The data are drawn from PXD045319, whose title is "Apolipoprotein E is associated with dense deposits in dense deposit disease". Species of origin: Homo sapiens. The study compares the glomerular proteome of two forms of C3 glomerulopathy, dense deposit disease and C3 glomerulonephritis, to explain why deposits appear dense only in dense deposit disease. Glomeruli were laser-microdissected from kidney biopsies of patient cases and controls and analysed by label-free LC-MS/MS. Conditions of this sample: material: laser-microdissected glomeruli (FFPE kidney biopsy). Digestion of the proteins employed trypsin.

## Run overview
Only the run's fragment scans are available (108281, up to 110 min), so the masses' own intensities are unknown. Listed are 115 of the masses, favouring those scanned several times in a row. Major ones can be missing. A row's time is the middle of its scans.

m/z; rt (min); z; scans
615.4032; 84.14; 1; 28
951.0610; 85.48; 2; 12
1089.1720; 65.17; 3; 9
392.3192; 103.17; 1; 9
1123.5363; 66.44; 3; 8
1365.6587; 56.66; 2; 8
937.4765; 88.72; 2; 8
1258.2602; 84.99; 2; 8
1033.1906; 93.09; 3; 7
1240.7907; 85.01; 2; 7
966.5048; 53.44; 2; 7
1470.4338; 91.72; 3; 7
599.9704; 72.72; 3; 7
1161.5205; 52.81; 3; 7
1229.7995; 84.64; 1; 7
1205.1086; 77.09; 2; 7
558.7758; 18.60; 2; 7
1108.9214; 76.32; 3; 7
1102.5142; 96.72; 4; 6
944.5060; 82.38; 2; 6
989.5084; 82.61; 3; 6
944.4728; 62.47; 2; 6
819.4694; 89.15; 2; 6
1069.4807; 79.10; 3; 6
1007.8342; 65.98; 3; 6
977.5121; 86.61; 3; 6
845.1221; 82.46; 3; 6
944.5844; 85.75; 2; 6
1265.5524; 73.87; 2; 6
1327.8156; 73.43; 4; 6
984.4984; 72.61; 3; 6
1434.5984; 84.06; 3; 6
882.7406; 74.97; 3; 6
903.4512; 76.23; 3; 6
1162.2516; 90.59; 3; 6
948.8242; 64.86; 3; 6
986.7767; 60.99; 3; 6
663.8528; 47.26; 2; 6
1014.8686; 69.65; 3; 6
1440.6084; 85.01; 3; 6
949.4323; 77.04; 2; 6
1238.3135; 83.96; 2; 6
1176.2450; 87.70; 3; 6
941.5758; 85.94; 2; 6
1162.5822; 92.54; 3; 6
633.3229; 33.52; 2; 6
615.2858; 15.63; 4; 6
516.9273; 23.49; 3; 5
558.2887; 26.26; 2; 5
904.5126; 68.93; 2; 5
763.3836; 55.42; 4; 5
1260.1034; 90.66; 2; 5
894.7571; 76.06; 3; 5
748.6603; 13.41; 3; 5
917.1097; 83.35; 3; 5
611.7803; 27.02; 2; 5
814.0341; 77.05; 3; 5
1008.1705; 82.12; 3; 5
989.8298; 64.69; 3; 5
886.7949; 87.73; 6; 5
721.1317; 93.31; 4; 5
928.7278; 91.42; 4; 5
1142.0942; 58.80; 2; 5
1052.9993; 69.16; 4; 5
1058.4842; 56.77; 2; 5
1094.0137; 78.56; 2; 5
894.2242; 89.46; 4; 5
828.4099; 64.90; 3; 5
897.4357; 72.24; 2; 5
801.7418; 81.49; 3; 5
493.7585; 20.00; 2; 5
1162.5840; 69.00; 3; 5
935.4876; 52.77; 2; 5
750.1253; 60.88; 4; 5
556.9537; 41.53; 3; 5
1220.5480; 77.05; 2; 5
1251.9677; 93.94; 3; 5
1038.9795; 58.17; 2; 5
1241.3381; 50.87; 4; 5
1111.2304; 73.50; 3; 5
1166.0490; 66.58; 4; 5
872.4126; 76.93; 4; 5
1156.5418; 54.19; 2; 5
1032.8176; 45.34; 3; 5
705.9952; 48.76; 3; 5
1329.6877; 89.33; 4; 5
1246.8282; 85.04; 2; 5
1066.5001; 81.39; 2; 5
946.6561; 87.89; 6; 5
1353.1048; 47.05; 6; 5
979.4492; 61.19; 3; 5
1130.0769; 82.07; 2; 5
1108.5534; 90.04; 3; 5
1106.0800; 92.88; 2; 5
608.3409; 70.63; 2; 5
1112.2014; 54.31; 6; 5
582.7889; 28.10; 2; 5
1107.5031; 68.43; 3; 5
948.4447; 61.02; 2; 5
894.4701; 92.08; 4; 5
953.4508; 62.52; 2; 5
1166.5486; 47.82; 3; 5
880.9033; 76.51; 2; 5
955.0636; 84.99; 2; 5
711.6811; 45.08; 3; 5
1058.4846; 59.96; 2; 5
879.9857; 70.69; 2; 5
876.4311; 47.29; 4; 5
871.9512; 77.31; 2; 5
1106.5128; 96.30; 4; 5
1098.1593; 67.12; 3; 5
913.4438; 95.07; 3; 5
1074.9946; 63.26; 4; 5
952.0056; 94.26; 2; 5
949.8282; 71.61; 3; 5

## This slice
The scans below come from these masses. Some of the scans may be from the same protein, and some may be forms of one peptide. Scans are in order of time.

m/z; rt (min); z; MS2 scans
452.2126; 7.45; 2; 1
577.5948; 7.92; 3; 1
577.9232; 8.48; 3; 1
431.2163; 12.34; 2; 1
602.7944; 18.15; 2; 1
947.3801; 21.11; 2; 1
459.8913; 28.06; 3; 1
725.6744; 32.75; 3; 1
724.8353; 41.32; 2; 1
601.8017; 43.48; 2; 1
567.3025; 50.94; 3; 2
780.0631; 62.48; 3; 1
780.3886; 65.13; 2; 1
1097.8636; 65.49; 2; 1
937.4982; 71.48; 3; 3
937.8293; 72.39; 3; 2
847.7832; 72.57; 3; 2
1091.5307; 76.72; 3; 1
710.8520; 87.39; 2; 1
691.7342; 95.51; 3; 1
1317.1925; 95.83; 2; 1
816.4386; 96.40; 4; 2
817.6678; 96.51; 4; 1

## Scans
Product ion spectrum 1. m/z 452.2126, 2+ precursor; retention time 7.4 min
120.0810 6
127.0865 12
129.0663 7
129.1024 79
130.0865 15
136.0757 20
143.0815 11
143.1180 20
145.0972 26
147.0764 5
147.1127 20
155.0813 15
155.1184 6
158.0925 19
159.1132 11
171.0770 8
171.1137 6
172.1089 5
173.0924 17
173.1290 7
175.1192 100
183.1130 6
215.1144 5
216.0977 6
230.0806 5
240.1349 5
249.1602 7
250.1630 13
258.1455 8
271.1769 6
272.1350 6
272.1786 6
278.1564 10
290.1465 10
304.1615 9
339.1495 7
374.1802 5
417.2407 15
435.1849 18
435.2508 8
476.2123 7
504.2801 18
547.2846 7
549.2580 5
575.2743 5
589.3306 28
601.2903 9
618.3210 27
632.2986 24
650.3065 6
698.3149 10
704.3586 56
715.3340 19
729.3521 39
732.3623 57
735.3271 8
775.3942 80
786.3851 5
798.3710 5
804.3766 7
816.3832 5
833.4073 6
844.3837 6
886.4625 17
Rank 1: SSPGVADDR
Conf.: 99%
Matched peaks: 175.1192 y1 | 290.1465 y2 | 476.2123 y4 | 575.2743 y5 | 632.2986 y6 | 729.3521 y7 | 816.3832 y8 | 158.0925 y1-NH3 | 272.1350 y2-H2O | 798.3710 y8-H2O | 147.0764 a2

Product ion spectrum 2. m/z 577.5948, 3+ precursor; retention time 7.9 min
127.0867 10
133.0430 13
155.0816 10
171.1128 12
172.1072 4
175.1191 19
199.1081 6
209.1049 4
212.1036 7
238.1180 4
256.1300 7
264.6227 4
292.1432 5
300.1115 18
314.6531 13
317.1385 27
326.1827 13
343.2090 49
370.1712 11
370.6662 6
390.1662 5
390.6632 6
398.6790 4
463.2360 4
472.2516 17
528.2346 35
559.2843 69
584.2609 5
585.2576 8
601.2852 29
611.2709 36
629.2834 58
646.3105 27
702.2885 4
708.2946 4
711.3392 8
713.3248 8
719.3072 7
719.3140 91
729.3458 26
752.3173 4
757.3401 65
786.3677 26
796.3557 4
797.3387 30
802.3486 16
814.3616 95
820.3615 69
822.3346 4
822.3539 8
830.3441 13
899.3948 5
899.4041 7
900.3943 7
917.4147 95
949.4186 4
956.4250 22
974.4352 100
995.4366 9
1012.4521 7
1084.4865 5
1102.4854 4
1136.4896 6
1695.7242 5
Rank 1: C(+57.02)RPNTQGPTC(+57.02)SEPAR
Conf.: 99%
Matched peaks: 175.1191 y1 | 343.2090 y3 | 172.1072 y3^2 | 472.2516 y4 | 559.2843 y5 | 719.3140 y6 | 820.3615 y7 | 917.4147 y8 | 974.4352 y9 | 1102.4854 y10 | 317.1385 b2 | 528.2346 b4 | 264.6227 b4^2 | 629.2834 b5 | 757.3401 b6 | 814.3616 b7 | 326.1827 y3-NH3 | 702.2885 y6-NH3 | 802.3486 y7-H2O | 899.4041 y8-H2O | 900.3943 y8-NH3 | 956.4250 y9-H2O | 1084.4865 y10-H2O | 300.1115 b2-NH3 | 611.2709 b5-H2O | 370.1712 b6-H2O^2 | 796.3557 b7-H2O | 797.3387 b7-NH3 | 398.6790 b7-H2O^2 | 995.4366 b9-NH3 | 133.0430 a1 | 601.2852 a5 | 729.3458 a6 | 786.3677 a7 | 127.0867 int GP-CO | 155.0816 int GP | 171.1128 int PT-CO | 199.1081 int PT | 212.1036 int PN | 238.1180 int GPT-H2O | 256.1300 int GPT

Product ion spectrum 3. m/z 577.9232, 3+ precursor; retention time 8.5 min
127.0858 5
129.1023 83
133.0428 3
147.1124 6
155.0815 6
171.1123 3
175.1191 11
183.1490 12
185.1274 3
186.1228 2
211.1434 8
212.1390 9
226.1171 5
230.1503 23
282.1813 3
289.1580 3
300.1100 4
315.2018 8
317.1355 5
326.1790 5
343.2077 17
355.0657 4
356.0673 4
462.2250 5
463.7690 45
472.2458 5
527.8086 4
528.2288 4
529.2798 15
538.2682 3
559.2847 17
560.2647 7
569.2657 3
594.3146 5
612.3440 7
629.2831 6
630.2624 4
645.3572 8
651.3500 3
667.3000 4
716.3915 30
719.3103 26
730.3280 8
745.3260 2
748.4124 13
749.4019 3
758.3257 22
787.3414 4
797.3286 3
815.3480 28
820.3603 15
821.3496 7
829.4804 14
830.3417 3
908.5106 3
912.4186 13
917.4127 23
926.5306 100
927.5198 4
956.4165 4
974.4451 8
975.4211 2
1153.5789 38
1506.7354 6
Compared with scan 2, this peptide measures about 0.99 Da heavier. Shared peaks include that scan's y1, y3, y4, y5, y6, y7, y8 and y9. Moved by the same mass: that scan's b6 to 758.3257, b7 to 815.3480.
Rank 1: C(+57.02)RPNTQ(+0.98)GPTC(+57.02)SEPAR
Conf.: 75%
Other contenders: C(+57.02)RPN(+0.98)TQGPTC(+57.02)SEPAR - 15%
Positional isomers that this scan does not fully resolve.
Matched peaks, taking the likeliest candidate: 175.1191 y1 | 343.2077 y3 | 472.2458 y4 | 559.2847 y5 | 719.3103 y6 | 820.3603 y7 | 917.4127 y8 | 974.4451 y9 | 317.1355 b2 | 528.2288 b4 | 629.2831 b5 | 758.3257 b6 | 815.3480 b7 | 326.1790 y3-NH3 | 956.4165 y9-H2O | 300.1100 b2-NH3 | 797.3286 b7-H2O | 133.0428 a1 | 730.3280 a6

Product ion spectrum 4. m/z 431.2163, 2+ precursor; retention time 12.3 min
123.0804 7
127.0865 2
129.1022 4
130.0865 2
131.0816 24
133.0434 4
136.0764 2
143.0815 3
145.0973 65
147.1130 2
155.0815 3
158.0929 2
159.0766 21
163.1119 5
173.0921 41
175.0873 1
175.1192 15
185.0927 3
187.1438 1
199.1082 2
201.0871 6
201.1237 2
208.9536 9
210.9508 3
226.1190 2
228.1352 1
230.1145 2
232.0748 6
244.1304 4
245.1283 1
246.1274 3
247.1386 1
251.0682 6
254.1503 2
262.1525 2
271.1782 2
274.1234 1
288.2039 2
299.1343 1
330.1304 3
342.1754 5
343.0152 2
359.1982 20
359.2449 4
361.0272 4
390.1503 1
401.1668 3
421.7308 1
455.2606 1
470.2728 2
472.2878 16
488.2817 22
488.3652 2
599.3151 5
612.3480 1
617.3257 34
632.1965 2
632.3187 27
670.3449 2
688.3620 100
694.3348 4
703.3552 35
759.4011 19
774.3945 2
Rank 1: SAAC(+57.02)LPSR
Conf.: 99%
Matched peaks: 175.1192 y1 | 262.1525 y2 | 472.2878 y4 | 632.3187 y5 | 703.3552 y6 | 774.3945 y7 | 159.0766 b2 | 230.1145 b3 | 158.0929 y1-NH3 | 245.1283 y2-NH3 | 342.1754 y3-NH3 | 455.2606 y4-NH3 | 228.1352 y4-NH3^2 | 131.0816 a2 | 133.0434 immonium C(cam)

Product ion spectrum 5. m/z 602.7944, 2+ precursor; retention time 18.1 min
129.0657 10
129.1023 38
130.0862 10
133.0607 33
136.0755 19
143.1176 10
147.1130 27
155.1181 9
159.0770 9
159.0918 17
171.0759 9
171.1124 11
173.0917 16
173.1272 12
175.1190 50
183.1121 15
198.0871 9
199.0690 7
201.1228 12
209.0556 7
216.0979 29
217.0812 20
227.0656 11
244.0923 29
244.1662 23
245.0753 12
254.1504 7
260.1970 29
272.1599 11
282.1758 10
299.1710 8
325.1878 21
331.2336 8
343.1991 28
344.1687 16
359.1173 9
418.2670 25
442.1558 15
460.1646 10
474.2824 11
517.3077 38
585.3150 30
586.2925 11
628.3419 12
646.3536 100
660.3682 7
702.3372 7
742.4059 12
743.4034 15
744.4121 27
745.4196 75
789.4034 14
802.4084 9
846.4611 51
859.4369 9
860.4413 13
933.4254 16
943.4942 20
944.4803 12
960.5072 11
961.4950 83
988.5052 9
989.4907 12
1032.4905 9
Rank 1: DQN(+0.98)TVETLQR
Conf.: 95%
Matched peaks: 175.1190 y1 | 517.3077 y4 | 646.3536 y5 | 745.4196 y6 | 846.4611 y7 | 961.4950 y8 | 244.0923 b2 | 359.1173 b3 | 460.1646 b4 | 628.3419 y5-H2O | 943.4942 y8-H2O | 944.4803 y8-NH3 | 227.0656 b2-NH3 | 442.1558 b4-H2O | 216.0979 a2 | 173.1272 int TV-CO | 183.1121 int TV-H2O | 199.0690 int N(+0.98)T-H2O | 201.1228 int TV | 217.0812 int N(+0.98)T | 325.1878 int TLQ-H2O | 343.1991 int TLQ

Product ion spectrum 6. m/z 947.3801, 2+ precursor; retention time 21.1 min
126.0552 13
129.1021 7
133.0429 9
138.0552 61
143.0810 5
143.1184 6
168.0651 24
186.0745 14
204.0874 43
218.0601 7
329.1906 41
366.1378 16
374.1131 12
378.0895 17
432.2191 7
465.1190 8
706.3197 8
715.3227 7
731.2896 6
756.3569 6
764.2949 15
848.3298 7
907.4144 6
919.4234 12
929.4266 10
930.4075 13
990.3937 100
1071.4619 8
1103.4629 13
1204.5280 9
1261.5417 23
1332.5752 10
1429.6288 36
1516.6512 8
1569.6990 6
Rank 1: C(+57.02)GC(+57.02)SPAGTLPEGC(+57.02)DEAGR
Conf.: 99%
Matched peaks: 432.2191 y4 | 764.2949 y7 | 990.3937 y9 | 1103.4629 y10 | 1204.5280 y11 | 1261.5417 y12 | 1332.5752 y13 | 1429.6288 y14 | 715.3227 y14^2 | 1516.6512 y15 | 218.0601 b2 | 378.0895 b3 | 465.1190 b4 | 706.3197 y14-H2O^2 | 133.0429 a1

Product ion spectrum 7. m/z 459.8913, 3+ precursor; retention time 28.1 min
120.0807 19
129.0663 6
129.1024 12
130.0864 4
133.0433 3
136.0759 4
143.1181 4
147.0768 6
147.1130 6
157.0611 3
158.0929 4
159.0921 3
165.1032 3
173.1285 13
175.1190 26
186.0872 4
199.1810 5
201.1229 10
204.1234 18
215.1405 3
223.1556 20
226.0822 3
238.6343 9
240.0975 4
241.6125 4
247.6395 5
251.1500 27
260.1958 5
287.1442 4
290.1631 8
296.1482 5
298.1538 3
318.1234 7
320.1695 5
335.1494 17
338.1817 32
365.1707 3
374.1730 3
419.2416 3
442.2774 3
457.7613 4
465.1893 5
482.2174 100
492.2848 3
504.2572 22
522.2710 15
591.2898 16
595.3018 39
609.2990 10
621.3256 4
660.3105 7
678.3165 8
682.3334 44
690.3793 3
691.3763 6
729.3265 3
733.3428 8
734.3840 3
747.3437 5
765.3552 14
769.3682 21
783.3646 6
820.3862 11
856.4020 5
Rank 1: HISPSSSSLFC(+57.02)R
Conf.: 99%
Matched peaks: 175.1190 y1 | 335.1494 y2 | 482.2174 y3 | 241.6125 y3^2 | 595.3018 y4 | 298.1538 y4^2 | 682.3334 y5 | 769.3682 y6 | 856.4020 y7 | 251.1500 b2 | 338.1817 b3 | 522.2710 b5 | 609.2990 b6 | 783.3646 b8 | 158.0929 y1-NH3 | 318.1234 y2-NH3 | 465.1893 y3-NH3 | 320.1695 b3-H2O | 504.2572 b5-H2O | 591.2898 b6-H2O | 296.1482 b6-H2O^2 | 678.3165 b7-H2O | 765.3552 b8-H2O | 223.1556 a2 | 173.1285 int IS-CO | 201.1229 int IS | 120.0807 immonium F | 133.0433 immonium C(cam)

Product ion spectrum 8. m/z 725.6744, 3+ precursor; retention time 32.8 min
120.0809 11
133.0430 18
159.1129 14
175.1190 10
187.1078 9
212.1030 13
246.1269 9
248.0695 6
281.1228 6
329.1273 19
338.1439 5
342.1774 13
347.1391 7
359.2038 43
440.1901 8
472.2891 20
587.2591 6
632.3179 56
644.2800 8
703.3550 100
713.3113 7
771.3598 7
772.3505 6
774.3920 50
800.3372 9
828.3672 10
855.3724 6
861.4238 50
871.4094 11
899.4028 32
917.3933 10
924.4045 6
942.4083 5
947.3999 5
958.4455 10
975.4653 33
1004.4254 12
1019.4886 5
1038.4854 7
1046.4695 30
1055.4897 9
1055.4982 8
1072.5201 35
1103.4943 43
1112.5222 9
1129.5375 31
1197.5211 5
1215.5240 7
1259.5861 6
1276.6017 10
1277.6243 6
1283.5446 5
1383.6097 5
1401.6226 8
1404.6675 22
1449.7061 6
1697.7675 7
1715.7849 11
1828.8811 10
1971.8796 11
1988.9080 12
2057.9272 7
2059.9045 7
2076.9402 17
Against scan 4, the neutral mass is about 1313.58 Da heavier. The peaks in common include scan 4's y1, y4, y5, y6 and y7.
Rank 1: VSC(+57.02)ISSHGAFGPNSAAC(+57.02)LPSR
Conf.: 99%
Matched peaks: 175.1190 y1 | 359.2038 y3 | 472.2891 y4 | 632.3179 y5 | 703.3550 y6 | 774.3920 y7 | 861.4238 y8 | 975.4653 y9 | 1072.5201 y10 | 1129.5375 y11 | 1276.6017 y12 | 1404.6675 y14 | 1715.7849 y17 | 1828.8811 y18 | 1988.9080 y19 | 187.1078 b2 | 347.1391 b3 | 828.3672 b8 | 899.4028 b9 | 1046.4695 b10 | 1103.4943 b11 | 1401.6226 b14 | 772.3505 b16^2 | 342.1774 y3-NH3 | 958.4455 y9-NH3 | 1055.4897 y10-NH3 | 1112.5222 y11-NH3 | 1259.5861 y12-NH3 | 1697.7675 y17-H2O | 1971.8796 y19-NH3 | 2057.9272 y20-H2O | 329.1273 b3-H2O | 1383.6097 b14-H2O | 159.1129 a2 | 871.4094 a9 | 212.1030 int PN | 248.0695 int SC(+57.02) | 120.0809 immonium F | 133.0430 immonium C(cam)

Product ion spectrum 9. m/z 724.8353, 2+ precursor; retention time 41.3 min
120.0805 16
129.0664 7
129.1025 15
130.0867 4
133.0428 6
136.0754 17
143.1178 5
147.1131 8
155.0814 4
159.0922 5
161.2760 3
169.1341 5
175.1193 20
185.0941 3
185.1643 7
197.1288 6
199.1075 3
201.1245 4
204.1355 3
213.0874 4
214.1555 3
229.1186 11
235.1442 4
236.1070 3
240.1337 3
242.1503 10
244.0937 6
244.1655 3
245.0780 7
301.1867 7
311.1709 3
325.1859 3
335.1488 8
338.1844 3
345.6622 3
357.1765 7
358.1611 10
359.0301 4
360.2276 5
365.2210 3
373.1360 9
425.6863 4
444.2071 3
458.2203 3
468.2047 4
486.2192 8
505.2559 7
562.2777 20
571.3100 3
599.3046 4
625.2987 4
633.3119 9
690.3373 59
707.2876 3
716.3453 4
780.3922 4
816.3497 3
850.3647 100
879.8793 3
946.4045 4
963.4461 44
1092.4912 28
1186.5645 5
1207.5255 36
Rank 1: GALDQ(+0.98)LC(+57.02)GAGGLC(+57.02)R
Conf.: 99%
Matched peaks: 175.1193 y1 | 335.1488 y2 | 505.2559 y4 | 562.2777 y5 | 633.3119 y6 | 690.3373 y7 | 850.3647 y8 | 425.6863 y8^2 | 963.4461 y9 | 1092.4912 y10 | 1207.5255 y11 | 129.0664 b2 | 242.1503 b3 | 357.1765 b4 | 486.2192 b5 | 599.3046 b6 | 816.3497 b8 | 468.2047 b5-H2O | 214.1555 a3 | 571.3100 a6 | 201.1245 int LD-CO | 229.1186 int LD | 245.0780 int DQ(+0.98) | 358.1611 int LDQ(+0.98) | 133.0428 immonium C(cam)

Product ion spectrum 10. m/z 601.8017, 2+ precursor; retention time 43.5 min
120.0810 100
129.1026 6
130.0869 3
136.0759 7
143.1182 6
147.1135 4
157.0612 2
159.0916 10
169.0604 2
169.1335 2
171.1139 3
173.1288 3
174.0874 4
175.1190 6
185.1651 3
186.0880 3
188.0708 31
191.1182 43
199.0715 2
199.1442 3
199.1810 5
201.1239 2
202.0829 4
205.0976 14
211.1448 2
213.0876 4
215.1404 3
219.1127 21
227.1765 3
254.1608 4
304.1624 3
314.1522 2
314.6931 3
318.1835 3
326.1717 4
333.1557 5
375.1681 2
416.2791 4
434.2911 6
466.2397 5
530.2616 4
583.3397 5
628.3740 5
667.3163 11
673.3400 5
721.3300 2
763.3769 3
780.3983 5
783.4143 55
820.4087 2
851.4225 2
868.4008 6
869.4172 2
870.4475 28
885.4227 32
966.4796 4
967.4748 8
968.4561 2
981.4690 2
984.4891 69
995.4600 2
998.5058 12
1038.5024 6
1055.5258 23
Rank 1: FANSPRPDLW
Conf.: 99%
Matched peaks: 205.0976 y1 | 318.1835 y2 | 530.2616 y4 | 783.4143 y6 | 870.4475 y7 | 984.4891 y8 | 1055.5258 y9 | 219.1127 b2 | 333.1557 b3 | 673.3400 b6 | 885.4227 b8 | 998.5058 b9 | 966.4796 y8-H2O | 1038.5024 y9-NH3 | 868.4008 b8-NH3 | 191.1182 a2 | 174.0874 int NS-CO | 186.0880 int AN | 202.0829 int NS | 213.0876 int PD | 254.1608 int PR | 326.1717 int PDL | 466.2397 int PRPD | 120.0810 immonium F | 159.0916 immonium W

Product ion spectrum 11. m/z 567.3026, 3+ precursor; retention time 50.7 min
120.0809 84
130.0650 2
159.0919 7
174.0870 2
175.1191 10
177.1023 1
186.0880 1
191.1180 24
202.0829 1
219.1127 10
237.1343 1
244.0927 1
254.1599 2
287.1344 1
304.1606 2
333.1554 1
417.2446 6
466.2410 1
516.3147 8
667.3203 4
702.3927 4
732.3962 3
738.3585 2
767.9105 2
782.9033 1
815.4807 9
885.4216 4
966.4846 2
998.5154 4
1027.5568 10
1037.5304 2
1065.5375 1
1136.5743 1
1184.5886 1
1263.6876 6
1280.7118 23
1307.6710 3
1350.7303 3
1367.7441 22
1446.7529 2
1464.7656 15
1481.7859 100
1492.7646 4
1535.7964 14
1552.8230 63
Relative to scan 10, this peptide measures about 497.30 Da heavier. The peaks in common include that scan's b2, b3 and b8. Moved by the same mass: scan 10's y1 to 702.3927 (y5 here), y2 to 815.4807 (y6 here), y4 to 1027.5568 (y8 here), y6 to 1280.7118 (y10 here), y7 to 1367.7441 (y11 here).
Rank 1: FANSPRPDLWVLER
Conf.: 99%
Matched peaks: 175.1191 y1 | 304.1606 y2 | 417.2446 y3 | 516.3147 y4 | 702.3927 y5 | 815.4807 y6 | 1027.5568 y8 | 1280.7118 y10 | 1367.7441 y11 | 1481.7859 y12 | 1552.8230 y13 | 219.1127 b2 | 333.1554 b3 | 885.4216 b8 | 1184.5886 b10 | 287.1344 y2-NH3 | 1263.6876 y10-NH3 | 1464.7656 y12-NH3 | 732.3962 y12-H2O^2 | 1535.7964 y13-NH3 | 767.9105 y13-H2O^2 | 191.1180 a2 | 174.0870 int NS-CO | 186.0880 int AN | 202.0829 int NS | 254.1599 int PR | 466.2410 int PRPD | 120.0809 immonium F | 159.0919 immonium W

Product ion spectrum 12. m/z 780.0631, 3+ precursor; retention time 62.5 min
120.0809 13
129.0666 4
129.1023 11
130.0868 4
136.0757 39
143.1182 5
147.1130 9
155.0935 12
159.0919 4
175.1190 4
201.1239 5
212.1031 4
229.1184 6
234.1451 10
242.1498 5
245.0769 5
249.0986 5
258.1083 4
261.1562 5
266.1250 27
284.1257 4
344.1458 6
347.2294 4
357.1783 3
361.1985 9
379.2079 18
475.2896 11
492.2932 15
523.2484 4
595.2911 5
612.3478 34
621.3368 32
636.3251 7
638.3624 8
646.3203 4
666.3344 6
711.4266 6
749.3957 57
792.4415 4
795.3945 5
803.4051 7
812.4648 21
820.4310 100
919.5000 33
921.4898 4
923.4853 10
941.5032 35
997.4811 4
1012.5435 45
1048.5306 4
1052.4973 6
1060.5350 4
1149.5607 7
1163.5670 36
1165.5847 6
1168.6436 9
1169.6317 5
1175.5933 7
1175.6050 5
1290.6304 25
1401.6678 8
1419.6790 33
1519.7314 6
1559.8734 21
Rank 1: HQILEQAVEDYAETVHQLSK
Conf.: 99%
Matched peaks: 147.1130 y1 | 234.1451 y2 | 347.2294 y3 | 475.2896 y4 | 612.3478 y5 | 812.4648 y7 | 941.5032 y8 | 1012.5435 y9 | 1175.6050 y10 | 1290.6304 y11 | 1419.6790 y12 | 795.3945 y14^2 | 266.1250 b2 | 379.2079 b3 | 492.2932 b4 | 621.3368 b5 | 749.3957 b6 | 820.4310 b7 | 919.5000 b8 | 1163.5670 b10 | 129.1023 y1-H2O | 130.0868 y1-NH3 | 1401.6678 y12-H2O | 249.0986 b2-NH3 | 361.1985 b3-H2O | 803.4051 b7-NH3 | 792.4415 a7 | 201.1239 int TV | 229.1184 int VE | 242.1498 int QI | 245.0769 int ED | 258.1083 int EQ | 344.1458 int VED | 136.0757 immonium Y

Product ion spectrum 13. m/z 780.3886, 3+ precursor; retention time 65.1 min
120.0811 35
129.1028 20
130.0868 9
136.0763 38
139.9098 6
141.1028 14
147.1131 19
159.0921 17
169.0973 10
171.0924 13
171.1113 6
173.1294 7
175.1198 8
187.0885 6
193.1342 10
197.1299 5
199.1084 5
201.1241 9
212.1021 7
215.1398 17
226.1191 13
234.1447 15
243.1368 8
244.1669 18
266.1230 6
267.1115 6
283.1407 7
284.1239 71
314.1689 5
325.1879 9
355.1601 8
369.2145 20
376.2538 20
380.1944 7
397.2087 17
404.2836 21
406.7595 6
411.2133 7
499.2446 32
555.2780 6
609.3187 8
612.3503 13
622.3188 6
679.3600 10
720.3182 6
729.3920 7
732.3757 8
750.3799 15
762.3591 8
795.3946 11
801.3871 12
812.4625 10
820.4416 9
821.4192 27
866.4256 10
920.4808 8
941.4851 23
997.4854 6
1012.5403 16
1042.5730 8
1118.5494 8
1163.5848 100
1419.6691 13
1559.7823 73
Against scan 12, the neutral mass is about 0.98 Da heavier. The peaks in common include that scan's y1, y2, y5, y7, y9, y12 and y14^2. Shifted by that mass: that scan's b3 to 380.1944, b5 to 622.3188, b6 to 750.3799, b7 to 821.4192, b8 to 920.4808.
Rank 1: HQ(+0.98)ILEQAVEDYAETVHQLSK
Conf.: 98%
Matched peaks: 147.1131 y1 | 234.1447 y2 | 612.3503 y5 | 812.4625 y7 | 1012.5403 y9 | 1419.6691 y12 | 795.3946 y14^2 | 267.1115 b2 | 380.1944 b3 | 622.3188 b5 | 750.3799 b6 | 821.4192 b7 | 411.2133 b7^2 | 920.4808 b8 | 129.1028 y1-H2O | 130.0868 y1-NH3 | 732.3757 b6-H2O | 136.0763 immonium Y

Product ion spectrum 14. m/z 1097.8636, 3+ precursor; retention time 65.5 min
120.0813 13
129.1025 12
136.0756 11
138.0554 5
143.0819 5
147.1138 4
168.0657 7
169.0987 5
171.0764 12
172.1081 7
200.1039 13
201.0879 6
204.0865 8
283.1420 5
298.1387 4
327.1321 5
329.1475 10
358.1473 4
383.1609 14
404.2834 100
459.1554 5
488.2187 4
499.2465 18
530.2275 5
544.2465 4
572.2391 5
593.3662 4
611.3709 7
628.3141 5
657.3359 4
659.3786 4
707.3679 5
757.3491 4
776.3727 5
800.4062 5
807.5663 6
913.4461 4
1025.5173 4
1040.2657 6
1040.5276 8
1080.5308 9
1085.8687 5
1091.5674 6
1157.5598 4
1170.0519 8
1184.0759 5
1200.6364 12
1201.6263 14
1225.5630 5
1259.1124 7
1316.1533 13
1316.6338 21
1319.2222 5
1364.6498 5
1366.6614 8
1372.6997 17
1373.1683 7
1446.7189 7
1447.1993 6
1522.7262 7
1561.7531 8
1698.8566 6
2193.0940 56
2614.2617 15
Rank 1: QAEAFLN(+0.98)N(+0.98)QEYVLAHTEMPTTLEGAEAAIK
Conf.: 70%
Other contenders: QAEAFLN(+0.98)NQ(+0.98)EYVLAHTEMPTTLEGAEAAIK - 15%
Positional isomers that this scan does not fully resolve.
Matched peaks, taking the likeliest candidate: 147.1138 y1 | 659.3786 y7 | 1200.6364 y12 | 1561.7531 y15 | 1698.8566 y16 | 1201.6263 y22^2 | 1259.1124 y23^2 | 1316.6338 y24^2 | 1373.1683 y25^2 | 1446.7189 y26^2 | 200.1039 b2 | 329.1475 b3 | 1522.7262 b13 | 129.1025 y1-H2O | 657.3359 y13-H2O^2 | 2614.2617 y24-H2O | 1364.6498 y25-NH3^2 | 383.1609 b4-NH3 | 530.2275 b5-NH3 | 757.3491 b7-H2O | 172.1081 a2 | 358.1473 int EMP | 120.0813 immonium F | 136.0756 immonium Y

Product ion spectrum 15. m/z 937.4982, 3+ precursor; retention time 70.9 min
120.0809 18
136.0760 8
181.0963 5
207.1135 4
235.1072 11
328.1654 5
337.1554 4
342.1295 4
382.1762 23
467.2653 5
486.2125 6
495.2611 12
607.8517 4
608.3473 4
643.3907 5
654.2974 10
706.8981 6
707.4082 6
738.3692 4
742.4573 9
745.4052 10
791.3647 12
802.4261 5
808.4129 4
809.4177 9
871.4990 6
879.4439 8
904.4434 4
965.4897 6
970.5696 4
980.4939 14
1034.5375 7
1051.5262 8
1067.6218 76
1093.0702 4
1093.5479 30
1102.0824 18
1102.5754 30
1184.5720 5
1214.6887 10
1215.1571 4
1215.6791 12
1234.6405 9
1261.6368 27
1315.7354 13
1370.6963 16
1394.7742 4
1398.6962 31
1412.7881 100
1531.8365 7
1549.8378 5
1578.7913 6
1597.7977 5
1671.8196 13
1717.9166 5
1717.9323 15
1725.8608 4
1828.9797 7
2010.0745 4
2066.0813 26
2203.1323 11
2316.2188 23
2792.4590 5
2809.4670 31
Rank 1: YAFLLHGYQPAHPTFPVEVLINAGR
Conf.: 99%
Matched peaks: 643.3907 y6 | 742.4573 y7 | 871.4990 y8 | 970.5696 y9 | 1067.6218 y10 | 1214.6887 y11 | 607.8517 y11^2 | 1315.7354 y12 | 1412.7881 y13 | 706.8981 y13^2 | 1549.8378 y14 | 1717.9323 y16 | 2066.0813 y19 | 2203.1323 y20 | 1102.0824 y20^2 | 2316.2188 y21 | 1215.1571 y22^2 | 235.1072 b2 | 382.1762 b3 | 495.2611 b4 | 608.3473 b5 | 745.4052 b6 | 802.4261 b7 | 965.4897 b8 | 1093.5479 b9 | 1261.6368 b11 | 1398.6962 b12 | 1394.7742 y13-H2O | 1531.8365 y14-H2O | 1828.9797 y17-NH3 | 1093.0702 y20-H2O^2 | 1578.7913 b14-H2O | 1725.8608 b15-H2O | 207.1135 a2 | 467.2653 a4 | 1370.6963 a12 | 486.2125 int HGYQ | 120.0809 immonium F | 136.0760 immonium Y | 1102.5754 y20^2+i

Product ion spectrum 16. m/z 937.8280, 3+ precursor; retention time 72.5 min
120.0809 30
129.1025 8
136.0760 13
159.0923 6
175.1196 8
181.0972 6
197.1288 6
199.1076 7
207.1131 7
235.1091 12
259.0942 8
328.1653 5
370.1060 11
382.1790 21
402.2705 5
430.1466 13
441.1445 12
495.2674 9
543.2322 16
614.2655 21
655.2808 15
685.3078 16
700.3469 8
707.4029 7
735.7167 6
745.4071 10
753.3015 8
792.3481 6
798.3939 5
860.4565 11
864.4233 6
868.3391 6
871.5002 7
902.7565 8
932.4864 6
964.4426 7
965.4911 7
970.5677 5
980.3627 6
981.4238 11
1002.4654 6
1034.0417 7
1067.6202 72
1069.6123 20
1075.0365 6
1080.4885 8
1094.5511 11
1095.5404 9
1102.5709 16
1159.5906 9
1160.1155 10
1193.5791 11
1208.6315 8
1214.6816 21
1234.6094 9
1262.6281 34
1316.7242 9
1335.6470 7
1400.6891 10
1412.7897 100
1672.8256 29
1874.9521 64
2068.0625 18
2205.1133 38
Compared with scan 15, the neutral mass is about 0.99 Da heavier. The peaks in common include scan 15's b4, b6, b8, y8, y9, y10, y11 and y13. Moved by the same mass, divided by the ion's charge: scan 15's b11 to 1262.6281, y20^2 to 1102.5709.
Rank 1: YAFLLHGYQ(+0.98)PAHPTFPVEVLINAGR
Conf.: 98%
Matched peaks: 175.1196 y1 | 871.5002 y8 | 970.5677 y9 | 1067.6202 y10 | 1214.6816 y11 | 1412.7897 y13 | 1034.0417 y19^2 | 1102.5709 y20^2 | 235.1091 b2 | 382.1790 b3 | 495.2674 b4 | 745.4071 b6 | 965.4911 b8 | 1262.6281 b11 | 700.3469 b12^2 | 864.4233 b15-NH3^2 | 207.1131 a2 | 181.0972 int PT-H2O | 197.1288 int PV | 199.1076 int PT | 120.0809 immonium F | 136.0760 immonium Y

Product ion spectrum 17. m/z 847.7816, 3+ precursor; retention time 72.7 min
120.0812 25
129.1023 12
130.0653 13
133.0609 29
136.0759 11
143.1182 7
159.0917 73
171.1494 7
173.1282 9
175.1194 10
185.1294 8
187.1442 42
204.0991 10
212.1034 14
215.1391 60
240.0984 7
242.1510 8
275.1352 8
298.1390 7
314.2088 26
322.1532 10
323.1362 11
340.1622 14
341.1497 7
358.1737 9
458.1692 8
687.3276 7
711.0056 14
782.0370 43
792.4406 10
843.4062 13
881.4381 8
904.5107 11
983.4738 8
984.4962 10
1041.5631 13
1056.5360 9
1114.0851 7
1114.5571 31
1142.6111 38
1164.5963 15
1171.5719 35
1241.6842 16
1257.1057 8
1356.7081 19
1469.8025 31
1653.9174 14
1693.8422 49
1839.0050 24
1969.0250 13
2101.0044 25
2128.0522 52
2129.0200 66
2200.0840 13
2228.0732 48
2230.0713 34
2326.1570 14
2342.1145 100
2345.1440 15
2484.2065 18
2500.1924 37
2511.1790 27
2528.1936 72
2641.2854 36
Rank 1: TLVVC(+57.02)EGQ(+0.98)ALLDVTHSELTVTVR
Conf.: 65%
Other contenders: TLVVC(+57.02)EGQALLDVTHSELTVTVR via the M+1 peak - 20%
Either deamidation, or the instrument picked a heavier isotope.
Matched peaks, taking the likeliest candidate: 175.1194 y1 | 904.5107 y8 | 1041.5631 y9 | 1142.6111 y10 | 1241.6842 y11 | 1356.7081 y12 | 1469.8025 y13 | 1653.9174 y15 | 1969.0250 y18 | 2129.0200 y19 | 1114.5571 y20^2 | 215.1391 b2 | 314.2088 b3 | 1056.5360 y19-NH3^2 | 187.1442 a2

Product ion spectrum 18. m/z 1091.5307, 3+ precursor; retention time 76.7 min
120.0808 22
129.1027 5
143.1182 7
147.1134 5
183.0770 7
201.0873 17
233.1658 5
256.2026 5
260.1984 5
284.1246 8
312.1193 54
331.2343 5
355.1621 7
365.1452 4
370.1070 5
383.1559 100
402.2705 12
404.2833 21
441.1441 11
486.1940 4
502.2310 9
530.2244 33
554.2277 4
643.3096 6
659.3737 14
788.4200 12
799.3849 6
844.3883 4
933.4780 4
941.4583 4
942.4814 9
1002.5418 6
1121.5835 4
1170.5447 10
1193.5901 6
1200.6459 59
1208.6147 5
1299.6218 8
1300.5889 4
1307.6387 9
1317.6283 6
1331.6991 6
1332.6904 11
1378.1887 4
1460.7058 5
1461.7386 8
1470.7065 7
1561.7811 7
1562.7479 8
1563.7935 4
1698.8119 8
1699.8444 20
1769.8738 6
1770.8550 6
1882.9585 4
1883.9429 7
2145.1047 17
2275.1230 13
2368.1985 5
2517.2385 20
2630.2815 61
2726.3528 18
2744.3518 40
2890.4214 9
Rank 1: (-17.03)-QAEAFLNNQEYVLAHTEMPTTLEGAEAAIK
Conf.: 99%
Matched peaks: 147.1134 y1 | 260.1984 y2 | 331.2343 y3 | 402.2705 y4 | 659.3737 y7 | 788.4200 y8 | 1002.5418 y10 | 1200.6459 y12 | 1331.6991 y13 | 1561.7811 y15 | 1769.8738 y17 | 1882.9585 y18 | 2145.1047 y20 | 2630.2815 y24 | 2890.4214 y26 | 183.0770 b2 | 312.1193 b3 | 383.1559 b4 | 530.2244 b5 | 643.3096 b6 | 129.1027 y1-H2O | 933.4780 y18-NH3^2 | 2726.3528 y25-NH3 | 365.1452 b4-H2O | 284.1246 a3 | 355.1621 a4 | 502.2310 a5 | 201.0873 int AE | 486.1940 int NNQE | 120.0808 immonium F

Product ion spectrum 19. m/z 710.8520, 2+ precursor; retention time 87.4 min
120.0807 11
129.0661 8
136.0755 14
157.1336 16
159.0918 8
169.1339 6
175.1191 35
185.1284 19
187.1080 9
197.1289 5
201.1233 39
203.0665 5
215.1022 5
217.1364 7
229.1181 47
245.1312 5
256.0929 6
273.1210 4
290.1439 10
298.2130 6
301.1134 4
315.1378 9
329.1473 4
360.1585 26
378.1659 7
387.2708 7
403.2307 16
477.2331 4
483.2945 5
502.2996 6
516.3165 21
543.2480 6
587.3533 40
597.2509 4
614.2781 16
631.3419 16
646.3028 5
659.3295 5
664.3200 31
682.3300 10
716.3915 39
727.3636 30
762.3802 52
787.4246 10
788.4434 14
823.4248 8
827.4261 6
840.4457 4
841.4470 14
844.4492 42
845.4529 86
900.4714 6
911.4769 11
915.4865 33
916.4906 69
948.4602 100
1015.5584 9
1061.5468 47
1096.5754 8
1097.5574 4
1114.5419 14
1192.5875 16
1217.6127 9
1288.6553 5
Rank 1: DLMLWMEDVIR
Conf.: 99%
Matched peaks: 175.1191 y1 | 387.2708 y3 | 502.2996 y4 | 631.3419 y5 | 762.3802 y6 | 948.4602 y7 | 1061.5468 y8 | 1192.5875 y9 | 229.1181 b2 | 360.1585 b3 | 659.3295 b5 | 1288.6553 y10-NH3 | 201.1233 a2 | 159.0918 immonium W
Likely interfering peptide: ALINADELASDVAGAEALLDR (3+, m/z 709.70): 185.1284 b2 | 290.1439 y2 | 298.2130 b3 | 403.2307 y3 | 483.2945 b5 | 516.3165 y4 | 587.3533 y5 | 716.3915 y6 | 727.3636 b7 | 840.4457 b8 | 844.4492 y8 | 915.4865 y9

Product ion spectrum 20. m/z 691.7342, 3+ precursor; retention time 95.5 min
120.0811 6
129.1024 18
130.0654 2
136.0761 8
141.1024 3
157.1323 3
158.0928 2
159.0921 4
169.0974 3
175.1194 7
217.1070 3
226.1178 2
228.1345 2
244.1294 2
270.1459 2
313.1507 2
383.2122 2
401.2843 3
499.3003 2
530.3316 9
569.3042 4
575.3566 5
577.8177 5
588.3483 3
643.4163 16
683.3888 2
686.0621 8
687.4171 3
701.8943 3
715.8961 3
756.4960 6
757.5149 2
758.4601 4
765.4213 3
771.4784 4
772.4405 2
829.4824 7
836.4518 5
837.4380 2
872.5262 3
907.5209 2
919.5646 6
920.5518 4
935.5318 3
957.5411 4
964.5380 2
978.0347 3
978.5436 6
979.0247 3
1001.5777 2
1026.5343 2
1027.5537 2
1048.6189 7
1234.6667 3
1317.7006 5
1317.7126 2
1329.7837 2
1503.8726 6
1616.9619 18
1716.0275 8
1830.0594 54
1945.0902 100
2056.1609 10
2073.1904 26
Rank 1: KDNVIRLWEYLLELLR
Conf.: 99%
Matched peaks: 175.1194 y1 | 401.2843 y3 | 530.3316 y4 | 643.4163 y5 | 756.4960 y6 | 919.5646 y7 | 1048.6189 y8 | 1234.6667 y9 | 1503.8726 y11 | 1616.9619 y12 | 1716.0275 y13 | 1830.0594 y14 | 1945.0902 y15 | 244.1294 b2 | 577.8177 b9^2 | 1317.7006 b10 | 715.8961 b11^2 | 772.4405 b12^2 | 158.0928 y1-NH3 | 964.5380 y15-NH3^2 | 226.1178 b2-H2O | 569.3042 b9-NH3^2 | 686.0621 parent-NH3^3 | 2073.1904 parent | 136.0761 immonium Y | 159.0921 immonium W

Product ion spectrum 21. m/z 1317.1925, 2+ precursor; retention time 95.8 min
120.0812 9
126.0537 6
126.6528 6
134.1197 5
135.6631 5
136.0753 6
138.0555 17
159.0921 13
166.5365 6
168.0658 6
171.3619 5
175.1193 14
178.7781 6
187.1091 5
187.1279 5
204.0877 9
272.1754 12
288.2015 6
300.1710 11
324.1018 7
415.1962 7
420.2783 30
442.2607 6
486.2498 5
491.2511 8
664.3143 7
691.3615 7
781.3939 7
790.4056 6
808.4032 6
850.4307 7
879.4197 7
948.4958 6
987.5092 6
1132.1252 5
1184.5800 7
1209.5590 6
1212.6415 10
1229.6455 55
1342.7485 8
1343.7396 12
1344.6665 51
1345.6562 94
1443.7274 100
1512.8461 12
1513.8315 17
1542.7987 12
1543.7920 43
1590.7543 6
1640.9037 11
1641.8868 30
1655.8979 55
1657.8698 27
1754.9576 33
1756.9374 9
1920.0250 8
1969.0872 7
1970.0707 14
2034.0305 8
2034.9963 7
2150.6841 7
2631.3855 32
Rank 1: WLWLDYVLVVPENVYSFGYLR via the M+2 peak
Conf.: 99%
Matched peaks: 175.1193 y1 | 288.2015 y2 | 1344.6665 y11 | 1443.7274 y12 | 1542.7987 y13 | 1655.8979 y14 | 1754.9576 y15 | 300.1710 b2 | 486.2498 b3 | 1513.8315 b12 | 987.5092 y8-NH3 | 664.3143 y11-NH3^2 | 272.1754 a2 | 2631.3855 parent | 415.1962 int WLD | 491.2511 int LDYV | 120.0812 immonium F | 136.0753 immonium Y | 159.0921 immonium W | 1543.7920 y13+i

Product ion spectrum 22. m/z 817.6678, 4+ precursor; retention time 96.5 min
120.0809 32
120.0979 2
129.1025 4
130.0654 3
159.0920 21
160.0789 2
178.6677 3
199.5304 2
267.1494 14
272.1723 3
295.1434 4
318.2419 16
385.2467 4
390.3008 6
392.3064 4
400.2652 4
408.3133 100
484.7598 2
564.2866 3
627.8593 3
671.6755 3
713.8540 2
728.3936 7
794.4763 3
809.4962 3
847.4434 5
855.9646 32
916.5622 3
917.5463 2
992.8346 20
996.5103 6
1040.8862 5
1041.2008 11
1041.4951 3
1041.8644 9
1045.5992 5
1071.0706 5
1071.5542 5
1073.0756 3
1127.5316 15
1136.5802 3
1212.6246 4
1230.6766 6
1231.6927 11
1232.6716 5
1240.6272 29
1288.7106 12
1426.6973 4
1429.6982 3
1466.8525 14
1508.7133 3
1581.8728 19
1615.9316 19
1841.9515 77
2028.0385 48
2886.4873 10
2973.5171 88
Rank 1: FFSMVRDLMLWMEDVIRQIEAQEKPR
Conf.: 99%
Matched peaks: 272.1723 y2 | 400.2652 y3 | 728.3936 y6 | 627.8593 y10^2 | 1466.8525 y12 | 1581.8728 y13 | 855.9646 y14^2 | 1841.9515 y15 | 2028.0385 y16 | 1071.0706 y17^2 | 1136.5802 y18^2 | 2886.4873 y23 | 2973.5171 y24 | 295.1434 b2 | 996.5103 b8 | 1127.5316 b9 | 1240.6272 b10 | 1426.6973 b11 | 713.8540 b11^2 | 847.4434 y14-NH3^2 | 267.1494 a2 | 1212.6246 a10 | 120.0809 immonium F | 159.0920 immonium W

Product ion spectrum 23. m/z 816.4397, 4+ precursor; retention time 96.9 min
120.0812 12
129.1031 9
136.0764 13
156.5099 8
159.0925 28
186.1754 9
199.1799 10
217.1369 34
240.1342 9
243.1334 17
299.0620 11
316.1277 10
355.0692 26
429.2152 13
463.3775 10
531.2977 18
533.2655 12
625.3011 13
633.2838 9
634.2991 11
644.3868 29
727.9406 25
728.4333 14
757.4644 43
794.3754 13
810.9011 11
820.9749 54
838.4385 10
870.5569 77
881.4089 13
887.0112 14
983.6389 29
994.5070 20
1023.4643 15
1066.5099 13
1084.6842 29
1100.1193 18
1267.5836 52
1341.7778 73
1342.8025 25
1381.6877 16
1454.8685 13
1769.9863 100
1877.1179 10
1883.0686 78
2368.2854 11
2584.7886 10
Rank 1: MIEKYESLASDLLEWIEQTIIILNNRK
Conf.: 99%
Matched peaks: 531.2977 y4 | 644.3868 y5 | 757.4644 y6 | 870.5569 y7 | 983.6389 y8 | 1084.6842 y9 | 1341.7778 y11 | 1454.8685 y12 | 727.9406 y12^2 | 820.9749 y13^2 | 1769.9863 y14 | 1883.0686 y15 | 794.3754 b6 | 881.4089 b7 | 994.5070 b8 | 533.2655 b9^2 | 1267.5836 b11 | 634.2991 b11^2 | 129.1031 y1-H2O | 625.3011 b11-H2O^2 | 217.1369 a2 | 243.1334 int IE | 316.1277 int EW | 429.2152 int LEW | 136.0764 immonium Y | 159.0925 immonium W

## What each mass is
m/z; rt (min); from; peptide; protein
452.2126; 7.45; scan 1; SSPGVADDR; LAMA5
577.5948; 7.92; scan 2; C(+57.02)RPNTQGPTC(+57.02)SEPAR; LAMA5
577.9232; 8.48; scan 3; C(+57.02)RPNTQ(+0.98)GPTC(+57.02)SEPAR (site uncertain); LAMA5
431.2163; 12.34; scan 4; SAAC(+57.02)LPSR; LAMA5
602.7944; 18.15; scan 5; DQN(+0.98)TVETLQR; SPTBN1
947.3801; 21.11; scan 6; C(+57.02)GC(+57.02)SPAGTLPEGC(+57.02)DEAGR; LAMA5
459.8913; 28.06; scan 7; HISPSSSSLFC(+57.02)R; LAMA5
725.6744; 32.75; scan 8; VSC(+57.02)ISSHGAFGPNSAAC(+57.02)LPSR; LAMA5
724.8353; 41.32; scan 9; GALDQ(+0.98)LC(+57.02)GAGGLC(+57.02)R; LAMA5
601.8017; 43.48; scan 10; FANSPRPDLW; LAMA5 (or a close relative)
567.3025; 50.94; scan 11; FANSPRPDLWVLER; LAMA5 (or a close relative)
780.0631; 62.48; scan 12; HQILEQAVEDYAETVHQLSK; SPTBN1
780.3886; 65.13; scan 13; HQ(+0.98)ILEQAVEDYAETVHQLSK; SPTBN1
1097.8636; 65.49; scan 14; QAEAFLN(+0.98)N(+0.98)QEYVLAHTEMPTTLEGAEAAIK (site uncertain); SPTBN1
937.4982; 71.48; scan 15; YAFLLHGYQPAHPTFPVEVLINAGR; LAMA5
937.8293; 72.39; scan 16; YAFLLHGYQ(+0.98)PAHPTFPVEVLINAGR; LAMA5
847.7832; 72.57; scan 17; TLVVC(+57.02)EGQ(+0.98)ALLDVTHSELTVTVR (uncertain); LAMA5
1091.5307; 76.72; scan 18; (-17.03)-QAEAFLNNQEYVLAHTEMPTTLEGAEAAIK; SPTBN1
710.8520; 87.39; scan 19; DLMLWMEDVIR; SPTBN1
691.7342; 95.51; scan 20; KDNVIRLWEYLLELLR; SPTBN1
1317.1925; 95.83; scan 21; WLWLDYVLVVPENVYSFGYLR via the M+2 peak; LAMA5
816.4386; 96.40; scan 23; MIEKYESLASDLLEWIEQTIIILNNRK; SPTBN1
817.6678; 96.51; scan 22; FFSMVRDLMLWMEDVIRQIEAQEKPR; SPTBN1

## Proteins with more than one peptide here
- Scans 1, 2, 3, 4, 6, 7, 8, 9, 10, 11, 15, 16, 17 and 21: 12 peptides of Laminin subunit alpha-5 (LAMA5, O15230). These scans cover residues 161-174, 544-552, 587-604, 638-651, 850-864, 1204-1224, 1299-1323, 1342-1364, 1370-1390 and 1410-1421 of its 3695 residues. 2 of the peptides could also come from a close relative.
- Scans 5, 12, 13, 14, 18, 19, 20, 22 and 23: 7 peptides of Spectrin beta chain, non-erythrocytic 1 (SPTBN1, Q01082). These scans cover residues 303-329, 503-518, 1180-1209, 1634-1653, 1835-1844 and 1916-1941 of its 2364 residues.